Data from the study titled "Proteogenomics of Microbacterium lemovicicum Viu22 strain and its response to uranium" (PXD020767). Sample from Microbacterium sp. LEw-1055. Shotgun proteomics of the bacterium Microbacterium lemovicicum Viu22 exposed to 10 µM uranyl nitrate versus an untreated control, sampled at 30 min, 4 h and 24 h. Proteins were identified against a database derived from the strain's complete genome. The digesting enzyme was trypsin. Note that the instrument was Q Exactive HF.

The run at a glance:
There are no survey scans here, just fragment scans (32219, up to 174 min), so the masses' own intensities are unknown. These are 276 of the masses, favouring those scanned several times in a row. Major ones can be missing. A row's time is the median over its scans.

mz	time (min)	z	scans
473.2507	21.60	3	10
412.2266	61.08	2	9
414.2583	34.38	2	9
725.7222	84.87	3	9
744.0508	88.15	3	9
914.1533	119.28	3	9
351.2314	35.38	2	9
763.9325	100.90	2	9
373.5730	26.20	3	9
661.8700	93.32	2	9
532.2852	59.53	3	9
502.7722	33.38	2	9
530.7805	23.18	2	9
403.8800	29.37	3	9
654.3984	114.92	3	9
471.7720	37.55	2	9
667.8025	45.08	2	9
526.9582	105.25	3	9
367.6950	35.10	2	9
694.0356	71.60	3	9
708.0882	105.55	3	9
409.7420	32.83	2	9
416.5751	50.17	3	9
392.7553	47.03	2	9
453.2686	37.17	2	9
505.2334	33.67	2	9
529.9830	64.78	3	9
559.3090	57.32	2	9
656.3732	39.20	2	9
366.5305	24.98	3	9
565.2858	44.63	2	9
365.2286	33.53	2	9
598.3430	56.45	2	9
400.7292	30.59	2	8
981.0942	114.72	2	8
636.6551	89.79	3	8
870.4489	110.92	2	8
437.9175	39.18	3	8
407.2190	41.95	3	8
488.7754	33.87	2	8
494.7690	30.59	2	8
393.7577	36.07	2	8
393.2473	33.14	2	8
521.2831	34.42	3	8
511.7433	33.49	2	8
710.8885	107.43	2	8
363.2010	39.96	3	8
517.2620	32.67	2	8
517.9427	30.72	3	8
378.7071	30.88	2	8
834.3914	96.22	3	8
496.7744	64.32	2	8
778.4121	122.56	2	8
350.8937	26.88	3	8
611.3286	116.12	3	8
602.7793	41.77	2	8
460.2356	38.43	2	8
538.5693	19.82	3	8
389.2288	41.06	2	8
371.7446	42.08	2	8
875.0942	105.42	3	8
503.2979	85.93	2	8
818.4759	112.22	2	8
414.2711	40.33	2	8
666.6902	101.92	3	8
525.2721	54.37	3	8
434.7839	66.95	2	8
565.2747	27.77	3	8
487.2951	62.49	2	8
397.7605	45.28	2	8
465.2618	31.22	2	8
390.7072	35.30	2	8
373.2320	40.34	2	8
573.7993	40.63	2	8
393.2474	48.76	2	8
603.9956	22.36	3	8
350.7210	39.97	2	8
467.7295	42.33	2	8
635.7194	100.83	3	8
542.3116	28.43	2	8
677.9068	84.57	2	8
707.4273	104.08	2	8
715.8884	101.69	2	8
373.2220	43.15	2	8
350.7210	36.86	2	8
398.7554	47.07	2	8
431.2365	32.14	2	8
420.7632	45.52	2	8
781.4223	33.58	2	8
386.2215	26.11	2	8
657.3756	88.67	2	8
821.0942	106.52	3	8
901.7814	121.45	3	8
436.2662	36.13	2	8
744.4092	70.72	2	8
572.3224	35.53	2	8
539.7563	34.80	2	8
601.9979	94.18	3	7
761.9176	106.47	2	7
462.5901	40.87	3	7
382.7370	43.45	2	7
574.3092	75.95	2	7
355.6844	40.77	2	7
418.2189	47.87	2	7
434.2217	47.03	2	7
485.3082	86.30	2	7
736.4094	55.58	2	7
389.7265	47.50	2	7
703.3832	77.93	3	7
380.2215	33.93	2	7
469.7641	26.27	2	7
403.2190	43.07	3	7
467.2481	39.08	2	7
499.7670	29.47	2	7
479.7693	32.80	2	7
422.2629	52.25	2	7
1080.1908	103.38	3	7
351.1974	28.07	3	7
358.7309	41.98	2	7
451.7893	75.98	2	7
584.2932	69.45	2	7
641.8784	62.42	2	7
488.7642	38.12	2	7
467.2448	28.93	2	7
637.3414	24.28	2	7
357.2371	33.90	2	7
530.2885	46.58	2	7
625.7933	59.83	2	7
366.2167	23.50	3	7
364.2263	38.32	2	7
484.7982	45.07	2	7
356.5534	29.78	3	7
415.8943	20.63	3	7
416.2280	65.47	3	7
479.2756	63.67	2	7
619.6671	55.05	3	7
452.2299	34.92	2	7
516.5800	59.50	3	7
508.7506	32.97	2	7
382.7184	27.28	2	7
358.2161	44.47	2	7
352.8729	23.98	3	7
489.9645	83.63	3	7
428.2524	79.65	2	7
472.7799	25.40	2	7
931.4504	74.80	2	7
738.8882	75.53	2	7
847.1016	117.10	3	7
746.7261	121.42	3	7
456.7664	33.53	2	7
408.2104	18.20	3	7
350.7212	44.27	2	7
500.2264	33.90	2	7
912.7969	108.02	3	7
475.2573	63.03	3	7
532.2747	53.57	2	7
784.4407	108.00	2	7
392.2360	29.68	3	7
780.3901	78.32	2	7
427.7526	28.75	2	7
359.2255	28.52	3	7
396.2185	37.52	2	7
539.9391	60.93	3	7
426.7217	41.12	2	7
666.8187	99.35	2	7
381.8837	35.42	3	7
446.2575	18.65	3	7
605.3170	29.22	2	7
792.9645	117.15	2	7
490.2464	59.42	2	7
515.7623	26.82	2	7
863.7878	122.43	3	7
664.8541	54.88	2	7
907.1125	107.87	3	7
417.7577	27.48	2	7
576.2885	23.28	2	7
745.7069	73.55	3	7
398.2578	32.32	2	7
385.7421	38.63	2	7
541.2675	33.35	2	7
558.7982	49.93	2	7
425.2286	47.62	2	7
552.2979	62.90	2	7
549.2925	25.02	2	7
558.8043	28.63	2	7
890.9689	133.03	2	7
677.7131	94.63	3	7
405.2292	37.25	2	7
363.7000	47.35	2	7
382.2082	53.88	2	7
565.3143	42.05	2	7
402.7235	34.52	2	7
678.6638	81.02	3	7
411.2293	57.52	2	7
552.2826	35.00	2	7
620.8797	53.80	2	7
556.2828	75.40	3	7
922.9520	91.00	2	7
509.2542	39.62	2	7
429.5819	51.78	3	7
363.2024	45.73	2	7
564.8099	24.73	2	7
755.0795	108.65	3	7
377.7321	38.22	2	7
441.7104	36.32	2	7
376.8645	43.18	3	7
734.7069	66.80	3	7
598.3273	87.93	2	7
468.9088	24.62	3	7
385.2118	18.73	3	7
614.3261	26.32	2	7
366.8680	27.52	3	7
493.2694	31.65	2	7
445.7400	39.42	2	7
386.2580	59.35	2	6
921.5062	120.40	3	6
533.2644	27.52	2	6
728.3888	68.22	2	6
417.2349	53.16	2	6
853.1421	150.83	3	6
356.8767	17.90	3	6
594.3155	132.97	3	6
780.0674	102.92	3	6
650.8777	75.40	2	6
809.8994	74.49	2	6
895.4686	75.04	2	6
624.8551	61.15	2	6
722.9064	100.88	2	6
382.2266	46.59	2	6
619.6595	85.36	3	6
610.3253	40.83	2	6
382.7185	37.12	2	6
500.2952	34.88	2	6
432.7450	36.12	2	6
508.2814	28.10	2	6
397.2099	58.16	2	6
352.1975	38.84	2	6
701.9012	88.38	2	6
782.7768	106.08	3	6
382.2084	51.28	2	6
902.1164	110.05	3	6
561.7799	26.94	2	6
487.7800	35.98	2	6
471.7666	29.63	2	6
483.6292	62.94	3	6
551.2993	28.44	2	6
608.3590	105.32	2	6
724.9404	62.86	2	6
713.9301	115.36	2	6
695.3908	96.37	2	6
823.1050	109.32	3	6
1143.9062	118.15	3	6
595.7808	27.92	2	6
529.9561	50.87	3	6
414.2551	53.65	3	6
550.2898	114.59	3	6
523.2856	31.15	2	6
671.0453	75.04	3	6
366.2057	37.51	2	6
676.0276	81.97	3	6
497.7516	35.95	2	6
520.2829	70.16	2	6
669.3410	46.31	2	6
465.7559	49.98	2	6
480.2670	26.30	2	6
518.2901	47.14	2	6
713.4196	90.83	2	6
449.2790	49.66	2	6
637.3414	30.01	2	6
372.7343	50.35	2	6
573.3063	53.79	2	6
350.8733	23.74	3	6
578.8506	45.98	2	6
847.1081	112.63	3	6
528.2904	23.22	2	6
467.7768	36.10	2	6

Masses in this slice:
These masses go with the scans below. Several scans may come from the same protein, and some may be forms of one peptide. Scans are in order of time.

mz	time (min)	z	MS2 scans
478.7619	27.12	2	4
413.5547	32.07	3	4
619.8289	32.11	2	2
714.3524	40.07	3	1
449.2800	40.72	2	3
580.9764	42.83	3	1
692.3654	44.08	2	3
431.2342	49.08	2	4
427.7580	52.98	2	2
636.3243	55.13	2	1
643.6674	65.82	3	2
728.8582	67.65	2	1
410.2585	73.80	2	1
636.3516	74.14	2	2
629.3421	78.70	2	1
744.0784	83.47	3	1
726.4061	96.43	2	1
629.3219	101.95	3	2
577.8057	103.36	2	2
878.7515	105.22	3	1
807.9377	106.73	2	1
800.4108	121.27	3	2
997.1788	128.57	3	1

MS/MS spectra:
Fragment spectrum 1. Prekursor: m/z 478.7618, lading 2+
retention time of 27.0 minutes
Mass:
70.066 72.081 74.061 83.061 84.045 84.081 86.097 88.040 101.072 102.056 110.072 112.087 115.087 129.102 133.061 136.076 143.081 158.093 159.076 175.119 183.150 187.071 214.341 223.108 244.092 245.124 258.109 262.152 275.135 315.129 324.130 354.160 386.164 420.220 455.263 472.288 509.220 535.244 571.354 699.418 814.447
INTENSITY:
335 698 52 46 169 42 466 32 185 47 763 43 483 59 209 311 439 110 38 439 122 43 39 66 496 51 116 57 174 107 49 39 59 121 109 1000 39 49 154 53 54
Peptide matches:
- AADQVPISR	secure
Protein: Valine--tRNA ligase (valS, A0A147FBQ8, Microbacterium testaceum)
Explained peaks: 472.288 = y4+ | 72.081 = Imm-V | 244.092 = internal DQ | 115.087 = a2+ | 86.097 = Imm-L/I | 143.081 = b2+ | 175.119 = y1+ | 70.066 = Imm-P | 101.072 = Imm-Q | 84.045 = Imm-Q-NH3 | 571.354 = y5+ | 258.109 = b3+ | 158.093 = y1-NH3+ | 455.263 = y4-NH3+ | 315.129 = internal ADQ | 386.164 = b4+ | 262.152 = y2+ | 814.447 = y7+ | 699.418 = y6+ | 245.124 = y2-NH3+ | 112.087 = Imm-R-NH3 | 187.071 = internal AD | 159.076 = internal AD-CO | 88.040 = Imm-D

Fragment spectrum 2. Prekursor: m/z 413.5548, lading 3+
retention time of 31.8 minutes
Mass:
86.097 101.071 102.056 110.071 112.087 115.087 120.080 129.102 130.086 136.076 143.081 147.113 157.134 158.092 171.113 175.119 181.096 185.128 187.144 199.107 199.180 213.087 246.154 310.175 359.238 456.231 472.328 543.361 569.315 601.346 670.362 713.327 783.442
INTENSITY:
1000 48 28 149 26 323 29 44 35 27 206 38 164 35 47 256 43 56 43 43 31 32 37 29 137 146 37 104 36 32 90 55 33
Peptide matches:
- AADPTLTIGSHR	secure
Explained peaks: 86.097 = Imm-L/I | 115.087 = a2+ | 175.119 = y1+ | 143.081 = b2+ | 110.071 = Imm-H | 456.231 = y4+ | 670.362 = y6+ | 171.113 = internal IG | 199.107 = internal PT | 181.096 = internal PT-H2O | 569.315 = y5+ | 158.092 = y1-NH3+ | 783.442 = y7+ | 213.087 = internal DP | 112.087 = Imm-R-NH3

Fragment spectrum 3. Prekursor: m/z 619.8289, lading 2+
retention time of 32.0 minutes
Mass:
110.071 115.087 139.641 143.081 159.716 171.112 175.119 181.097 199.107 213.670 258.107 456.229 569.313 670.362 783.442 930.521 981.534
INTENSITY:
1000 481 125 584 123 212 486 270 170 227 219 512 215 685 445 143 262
The same neutral mass as scan 2, at another charge and at about the same time. Shared peaks include that scan's b2+, y1+, y4+, y5+, y6+ and y7+.
Peptide matches:
- AADPTLTIGSHR	secure
Explained peaks: 110.071 = Imm-H | 670.362 = y6+ | 143.081 = b2+ | 456.229 = y4+ | 175.119 = y1+ | 115.087 = a2+ | 783.442 = y7+ | 181.097 = internal PT-H2O | 981.534 = y9+ | 258.107 = b3+ | 569.313 = y5+ | 171.112 = internal IG | 199.107 = internal PT

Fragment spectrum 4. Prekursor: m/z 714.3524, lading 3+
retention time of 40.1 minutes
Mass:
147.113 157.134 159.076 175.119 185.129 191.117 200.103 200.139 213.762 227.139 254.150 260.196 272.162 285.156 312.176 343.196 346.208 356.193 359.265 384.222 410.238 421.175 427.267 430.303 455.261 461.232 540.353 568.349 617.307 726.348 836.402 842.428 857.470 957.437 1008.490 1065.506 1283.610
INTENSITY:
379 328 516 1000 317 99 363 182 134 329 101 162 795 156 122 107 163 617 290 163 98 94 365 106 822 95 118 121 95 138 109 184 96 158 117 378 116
Peptide matches:
- SAIAQAELEDRDQPAAYHR	probable
Protein: Valine--tRNA ligase (valS, A0A147FBQ8, Microbacterium testaceum)
Explained peaks: 175.119 = y1+ | 272.162 = b3+ | 159.076 = b2+ | 842.428 = y7+ | 384.222 = internal AIAQ | 957.437 = y8+ | 312.176 = y2+ | 343.196 = b4+ | 254.150 = b3-H2O+ | 617.307 = y5+

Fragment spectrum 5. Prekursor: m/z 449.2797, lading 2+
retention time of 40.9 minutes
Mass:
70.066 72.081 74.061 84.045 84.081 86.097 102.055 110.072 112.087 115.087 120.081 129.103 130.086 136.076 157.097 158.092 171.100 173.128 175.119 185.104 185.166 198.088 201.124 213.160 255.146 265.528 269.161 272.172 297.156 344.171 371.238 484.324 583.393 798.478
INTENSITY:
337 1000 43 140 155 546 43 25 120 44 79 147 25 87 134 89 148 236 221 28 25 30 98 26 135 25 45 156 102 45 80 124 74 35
Peptide matches:
- VGGTVLVPR	secure
Explained peaks: 72.081 = Imm-V | 86.097 = Imm-L/I | 70.066 = Imm-P | 173.128 = internal TV-CO | 175.119 = y1+ | 272.172 = y2+ | 129.103 = a2+ | 255.146 = y2-NH3+ | 157.097 = b2+ | 484.324 = y4+ | 112.087 = Imm-R-NH3 | 297.156 = b4-H2O+ | 201.124 = internal TV | 158.092 = y1-NH3+ | 371.238 = y3+ | 583.393 = y5+ | 74.061 = Imm-T | 798.478 = y8+ | 213.160 = internal VL | 185.166 = internal VL-CO

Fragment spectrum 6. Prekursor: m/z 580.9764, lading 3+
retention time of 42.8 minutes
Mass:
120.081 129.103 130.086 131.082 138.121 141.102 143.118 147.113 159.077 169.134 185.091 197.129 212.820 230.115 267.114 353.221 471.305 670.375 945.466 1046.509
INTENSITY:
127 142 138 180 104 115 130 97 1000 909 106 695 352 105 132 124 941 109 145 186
Peptide matches:
- TGAPVVGITTEEDPKAR	probable
Explained peaks: 159.077 = b2+ | 471.305 = y4+ | 169.134 = internal PV-CO | 197.129 = internal PV | 1046.509 = y9+ | 131.082 = a2+ | 945.466 = y8+ | 353.221 = internal PVVG | 230.115 = b3+

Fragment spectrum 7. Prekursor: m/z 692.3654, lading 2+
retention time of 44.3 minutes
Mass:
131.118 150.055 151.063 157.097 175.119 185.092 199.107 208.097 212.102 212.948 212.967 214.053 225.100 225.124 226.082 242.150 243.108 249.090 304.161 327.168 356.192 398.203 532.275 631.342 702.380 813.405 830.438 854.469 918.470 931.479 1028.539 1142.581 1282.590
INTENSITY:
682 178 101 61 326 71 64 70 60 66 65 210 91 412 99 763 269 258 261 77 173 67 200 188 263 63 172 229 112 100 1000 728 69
Peptide matches:
- IQNPTQAVVEER	secure
Explained peaks: 1028.539 = y9+ | 242.150 = b2+ | 1142.581 = y10+ | 225.124 = b2-NH3+ | 175.119 = y1+ | 243.108 = internal QN | 702.380 = y6+ | 304.161 = y2+ | 532.275 = y4+ | 631.342 = y5+ | 356.192 = b3+ | 830.438 = y7+ | 931.479 = y8+ | 327.168 = internal PTQ | 398.203 = internal PTQA | 199.107 = internal PT | 813.405 = y7-NH3+ | 212.102 = internal NP

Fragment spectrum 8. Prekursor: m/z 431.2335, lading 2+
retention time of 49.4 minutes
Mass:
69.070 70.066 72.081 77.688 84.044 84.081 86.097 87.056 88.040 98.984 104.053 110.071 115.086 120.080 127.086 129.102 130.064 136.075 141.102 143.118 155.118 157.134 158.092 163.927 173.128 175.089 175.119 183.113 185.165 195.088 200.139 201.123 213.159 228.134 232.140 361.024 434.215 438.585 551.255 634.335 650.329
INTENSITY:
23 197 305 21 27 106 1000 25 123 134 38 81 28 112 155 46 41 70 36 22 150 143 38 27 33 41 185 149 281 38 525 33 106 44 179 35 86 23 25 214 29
Peptide matches: none found

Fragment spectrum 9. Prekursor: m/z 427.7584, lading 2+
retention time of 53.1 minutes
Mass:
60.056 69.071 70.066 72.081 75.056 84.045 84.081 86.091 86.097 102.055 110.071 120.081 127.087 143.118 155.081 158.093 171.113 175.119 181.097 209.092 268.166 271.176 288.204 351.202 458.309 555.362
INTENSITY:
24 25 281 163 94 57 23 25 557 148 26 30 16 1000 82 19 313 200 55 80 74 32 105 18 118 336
Peptide matches:
- GIEPGLLR	secure
Explained peaks: 143.118 = a2+ | 86.097 = Imm-L/I | 555.362 = y5+ | 171.113 = b2+ | 70.066 = Imm-P | 175.119 = y1+ | 102.055 = Imm-E | 458.309 = y4+ | 288.204 = y2+ | 155.081 = internal PG | 268.166 = internal PGL | 84.045 = Imm-E-H2O | 271.176 = y2-NH3+ | 158.093 = y1-NH3+ | 127.087 = internal PG-CO

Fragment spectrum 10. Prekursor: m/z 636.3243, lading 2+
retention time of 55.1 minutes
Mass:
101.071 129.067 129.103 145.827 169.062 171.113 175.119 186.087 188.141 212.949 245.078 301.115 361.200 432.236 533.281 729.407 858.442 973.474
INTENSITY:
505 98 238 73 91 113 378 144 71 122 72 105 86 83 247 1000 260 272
Peptide matches:
- IGQDEPVTAWR	secure
Explained peaks: 729.407 = y6+ | 101.071 = Imm-Q | 175.119 = y1+ | 973.474 = y8+ | 858.442 = y7+ | 533.281 = y4+ | 186.087 = internal GQ | 171.113 = b2+ | 301.115 = internal GQD | 361.200 = y2+ | 432.236 = y3+ | 245.078 = internal DE

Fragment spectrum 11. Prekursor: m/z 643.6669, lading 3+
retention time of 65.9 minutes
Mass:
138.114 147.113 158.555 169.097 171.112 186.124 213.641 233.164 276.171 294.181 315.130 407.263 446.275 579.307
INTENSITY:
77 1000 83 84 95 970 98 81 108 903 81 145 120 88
Peptide matches:
- LGKFENGPHDLAAGDIFK	probable
Explained peaks: 147.113 = y1+ | 186.124 = internal GK | 294.181 = y2+ | 407.263 = y3+ | 446.275 = b4+ | 276.171 = y2-H2O+ | 171.112 = b2+ | 579.307 = y5+ | 315.130 = internal AAGD

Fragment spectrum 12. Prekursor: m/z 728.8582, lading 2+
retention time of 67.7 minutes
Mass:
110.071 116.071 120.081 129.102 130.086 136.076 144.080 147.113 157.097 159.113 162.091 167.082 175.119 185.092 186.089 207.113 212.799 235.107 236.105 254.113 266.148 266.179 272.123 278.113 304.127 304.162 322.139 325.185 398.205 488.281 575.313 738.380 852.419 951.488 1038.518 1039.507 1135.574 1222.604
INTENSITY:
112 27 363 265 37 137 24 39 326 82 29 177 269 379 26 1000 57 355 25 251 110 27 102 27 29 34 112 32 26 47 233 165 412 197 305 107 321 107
Peptide matches:
- AYSPSVNYSALER	uncertain
- SFSPSVNYSALER	uncertain
The evidence is split between these peptides.
Explained peaks, assuming the first: 207.113 = a2+ | 852.419 = y7+ | 185.092 = internal SP | 235.107 = b2+ | 157.097 = internal SP-CO | 1135.574 = y10+ | 1038.518 = y9+ | 175.119 = y1+ | 254.113 = internal SPS-H2O | 575.313 = y5+ | 951.488 = y8+ | 167.082 = internal SP-H2O | 738.380 = y6+ | 136.076 = Imm-Y | 322.139 = b3+ | 1222.604 = y11+ | 272.123 = internal SPS | 488.281 = y4+ | 304.162 = y2+ | 304.127 = b3-H2O+ | 278.113 = internal NY | 398.205 = internal PSVN

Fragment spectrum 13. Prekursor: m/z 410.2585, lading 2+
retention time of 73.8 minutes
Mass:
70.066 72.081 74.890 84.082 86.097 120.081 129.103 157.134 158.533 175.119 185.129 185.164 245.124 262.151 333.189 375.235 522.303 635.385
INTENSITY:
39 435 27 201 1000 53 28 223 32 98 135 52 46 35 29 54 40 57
Peptide matches:
- LALFLSR	secure
Protein: Phosphatidic acid phosphatase type 2/haloperoxidase domain-containing protein (MTE01_12780, A0A4Y3QKW8, Microbacterium testaceum)
Explained peaks: 86.097 = Imm-L/I | 157.134 = a2+ | 185.129 = b2+ | 175.119 = y1+ | 635.385 = y5+ | 375.235 = y3+ | 120.081 = Imm-F | 245.124 = y2-NH3+ | 522.303 = y4+ | 262.151 = y2+

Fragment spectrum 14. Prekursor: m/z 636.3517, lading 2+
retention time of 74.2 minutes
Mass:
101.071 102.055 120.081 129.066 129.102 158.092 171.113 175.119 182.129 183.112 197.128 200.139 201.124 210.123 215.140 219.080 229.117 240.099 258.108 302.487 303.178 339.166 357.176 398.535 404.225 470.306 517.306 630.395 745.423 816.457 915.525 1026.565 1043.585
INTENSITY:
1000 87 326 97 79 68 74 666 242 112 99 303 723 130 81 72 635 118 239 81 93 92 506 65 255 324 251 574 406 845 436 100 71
Peptide matches:
- VEQVADLLTGAR	secure
Explained peaks: 101.071 = Imm-Q | 816.457 = y8+ | 201.124 = a2+ | 175.119 = y1+ | 229.117 = b2+ | 630.395 = y6+ | 357.176 = b3+ | 915.525 = y9+ | 745.423 = y7+ | 404.225 = y4+ | 517.306 = y5+ | 258.108 = internal EQ | 240.099 = internal EQ-H2O | 197.128 = internal LT-H2O | 129.066 = internal GA | 303.178 = y3+ | 339.166 = b3-H2O+ | 102.055 = Imm-E | 215.140 = internal LT | 171.113 = internal VA | 1043.585 = y10+ | 158.092 = y1-NH3+

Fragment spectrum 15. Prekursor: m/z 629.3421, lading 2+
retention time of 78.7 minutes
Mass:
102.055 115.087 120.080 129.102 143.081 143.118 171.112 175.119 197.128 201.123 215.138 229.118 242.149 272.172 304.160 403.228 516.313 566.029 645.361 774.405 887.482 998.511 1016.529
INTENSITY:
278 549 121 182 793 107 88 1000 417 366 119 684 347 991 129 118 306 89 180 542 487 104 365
Peptide matches:
- AAVELEELVER	probable
Explained peaks: 175.119 = y1+ | 143.081 = b2+ | 229.118 = internal VE | 115.087 = a2+ | 774.405 = y6+ | 887.482 = y7+ | 201.123 = internal VE-CO | 1016.529 = y8+ | 242.149 = b3+ | 516.313 = y4+ | 102.055 = Imm-E | 645.361 = y5+ | 304.160 = y2+ | 403.228 = y3+ | 143.118 = internal AV-CO | 998.511 = y8-H2O+ | 171.112 = internal AV

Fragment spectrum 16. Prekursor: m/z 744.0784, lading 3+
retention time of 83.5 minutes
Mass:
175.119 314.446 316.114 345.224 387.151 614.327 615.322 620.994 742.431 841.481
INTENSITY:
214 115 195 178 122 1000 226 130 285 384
Peptide matches:
- AEDAVLHAAGIDLLVKPGDAVR	probable
Explained peaks: 614.327 = y6+ | 841.481 = y8+ | 175.119 = y1+ | 316.114 = b3+ | 345.224 = y3+ | 387.151 = b4+

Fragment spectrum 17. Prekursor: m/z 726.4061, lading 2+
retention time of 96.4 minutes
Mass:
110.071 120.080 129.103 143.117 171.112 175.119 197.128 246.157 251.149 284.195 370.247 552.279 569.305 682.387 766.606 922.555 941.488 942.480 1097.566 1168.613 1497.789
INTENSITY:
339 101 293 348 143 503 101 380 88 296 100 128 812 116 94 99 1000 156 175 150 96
Peptide matches:
- GLLAGVGAMLPPEAR	secure
Explained peaks: 941.488 = y9+ | 569.305 = y5+ | 175.119 = y1+ | 246.157 = y2+ | 143.117 = a2+ | 284.195 = b3+ | 1097.566 = y11+ | 1168.613 = y12+ | 171.112 = b2+ | 552.279 = y5-NH3+ | 682.387 = y6+

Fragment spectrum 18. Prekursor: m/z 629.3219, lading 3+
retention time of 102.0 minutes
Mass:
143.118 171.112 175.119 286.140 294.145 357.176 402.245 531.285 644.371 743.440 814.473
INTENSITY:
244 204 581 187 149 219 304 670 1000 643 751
Peptide matches:
- ETVDGLADGDVAVLENLR	probable
Explained peaks: 644.371 = y5+ | 814.473 = y7+ | 531.285 = y4+ | 743.440 = y6+ | 175.119 = y1+ | 402.245 = y3+ | 143.118 = internal GL-CO | 357.176 = internal LEN | 171.112 = internal GL | 286.140 = internal DGL

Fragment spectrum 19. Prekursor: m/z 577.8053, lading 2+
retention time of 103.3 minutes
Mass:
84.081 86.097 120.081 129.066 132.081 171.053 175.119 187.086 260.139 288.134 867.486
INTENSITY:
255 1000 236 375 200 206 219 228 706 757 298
Peptide matches:
- TWLFSTMLR	probable
Protein: Valine--tRNA ligase (valS, A0A147FBQ8, Microbacterium testaceum)
Explained peaks: 86.097 = Imm-L/I | 288.134 = b2+ | 260.139 = a2+ | 867.486 = y7+ | 120.081 = Imm-F | 175.119 = y1+

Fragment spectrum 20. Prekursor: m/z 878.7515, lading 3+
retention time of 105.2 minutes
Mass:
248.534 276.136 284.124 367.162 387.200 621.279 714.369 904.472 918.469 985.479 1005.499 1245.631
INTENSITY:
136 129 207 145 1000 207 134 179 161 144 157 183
Peptide matches:
- SALEDDRSPWTDAAISGFIVDPDR picked at isotope +1	uncertain
Protein: a variant or close relative of Valine--tRNA ligase (valS, A0A147FBQ8, Microbacterium testaceum), if the peptide is right
Explained peaks: 387.200 = y3+ | 621.279 = b11-NH3++ | 918.469 = y8+ | 1005.499 = y9+ | 714.369 = y6+

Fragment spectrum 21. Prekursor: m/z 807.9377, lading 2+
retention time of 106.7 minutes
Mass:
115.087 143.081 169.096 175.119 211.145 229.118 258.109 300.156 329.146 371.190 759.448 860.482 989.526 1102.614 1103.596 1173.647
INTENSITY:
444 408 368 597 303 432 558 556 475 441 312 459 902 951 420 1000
Peptide matches:
- AALDAALETTLAEGLR	secure
Protein: Probable enoyl-CoA hydratase echA8 (NS220_10990, A0A147EWR1, Microbacterium testaceum)
Explained peaks: 1173.647 = y11+ | 1102.614 = y10+ | 989.526 = y9+ | 175.119 = y1+ | 258.109 = internal DAA | 300.156 = internal ALD | 860.482 = y8+ | 115.087 = a2+ | 371.190 = b4+ | 229.118 = internal LD | 143.081 = b2+

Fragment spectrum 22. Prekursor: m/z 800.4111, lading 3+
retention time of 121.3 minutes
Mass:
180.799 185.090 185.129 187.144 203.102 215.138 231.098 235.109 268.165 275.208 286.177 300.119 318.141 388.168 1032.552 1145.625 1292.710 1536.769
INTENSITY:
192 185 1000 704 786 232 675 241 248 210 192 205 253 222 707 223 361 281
Peptide matches:
- LATESFTLEDFLEQMQQLKK	probable
Explained peaks: 185.129 = b2+ | 203.102 = internal TE-CO | 1032.552 = y8+ | 187.144 = internal TL-CO | 231.098 = internal TE | 1292.710 = y10+ | 1536.769 = y12+ | 268.165 = b3-H2O+ | 235.109 = internal SF | 215.138 = internal TL | 1145.625 = y9+ | 388.168 = internal QMQ | 275.208 = y2+ | 286.177 = b3+

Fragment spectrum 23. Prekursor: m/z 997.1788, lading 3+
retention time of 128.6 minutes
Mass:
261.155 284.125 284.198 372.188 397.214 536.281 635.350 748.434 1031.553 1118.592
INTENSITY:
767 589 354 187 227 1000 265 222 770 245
Peptide matches:
- ALVAGADSVMLGSLLAGTDESPGEIVFQGGK	uncertain
Explained peaks: 536.281 = y5+ | 1031.553 = y10+ | 261.155 = y3+ | 284.125 = internal PGE | 284.198 = b3+ | 635.350 = y6+ | 1118.592 = y11+ | 748.434 = y7+ | 372.188 = y4-NH3+

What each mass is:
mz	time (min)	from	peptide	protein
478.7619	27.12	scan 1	AADQVPISR	valS
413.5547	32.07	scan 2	AADPTLTIGSHR	-
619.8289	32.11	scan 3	AADPTLTIGSHR	-
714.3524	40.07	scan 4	SAIAQAELEDRDQPAAYHR	valS
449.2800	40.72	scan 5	VGGTVLVPR	-
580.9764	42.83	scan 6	TGAPVVGITTEEDPKAR	-
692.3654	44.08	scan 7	IQNPTQAVVEER	-
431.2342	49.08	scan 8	not assigned	-
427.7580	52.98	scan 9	GIEPGLLR	-
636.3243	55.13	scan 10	IGQDEPVTAWR	-
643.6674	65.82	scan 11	LGKFENGPHDLAAGDIFK	-
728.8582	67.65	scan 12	AYSPSVNYSALER (uncertain)	-
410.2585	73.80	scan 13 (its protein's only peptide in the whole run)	LALFLSR	Phosphatidic acid phosphatase type 2/haloperoxidase domain-containing protein (A0A4Y3QKW8) (rests on one peptide)
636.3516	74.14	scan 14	VEQVADLLTGAR	-
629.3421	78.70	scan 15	AAVELEELVER	-
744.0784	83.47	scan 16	AEDAVLHAAGIDLLVKPGDAVR	-
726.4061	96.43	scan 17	GLLAGVGAMLPPEAR	-
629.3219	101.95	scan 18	ETVDGLADGDVAVLENLR	-
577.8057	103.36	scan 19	TWLFSTMLR	valS
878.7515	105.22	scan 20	SALEDDRSPWTDAAISGFIVDPDR picked at isotope +1 (uncertain)	a variant or close relative of valS, if the peptide is right
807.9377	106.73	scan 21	AALDAALETTLAEGLR	Probable enoyl-CoA hydratase echA8 (A0A147EWR1)
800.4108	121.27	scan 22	LATESFTLEDFLEQMQQLKK	-
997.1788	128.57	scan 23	ALVAGADSVMLGSLLAGTDESPGEIVFQGGK (uncertain)	-

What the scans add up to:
- Scans 1, 4 and 19: 3 peptides of Valine--tRNA ligase (valS, A0A147FBQ8, Microbacterium testaceum). These scans cover residues 130-138, 212-230 and 555-563 of its 855 residues. Scan 20 may belong here too.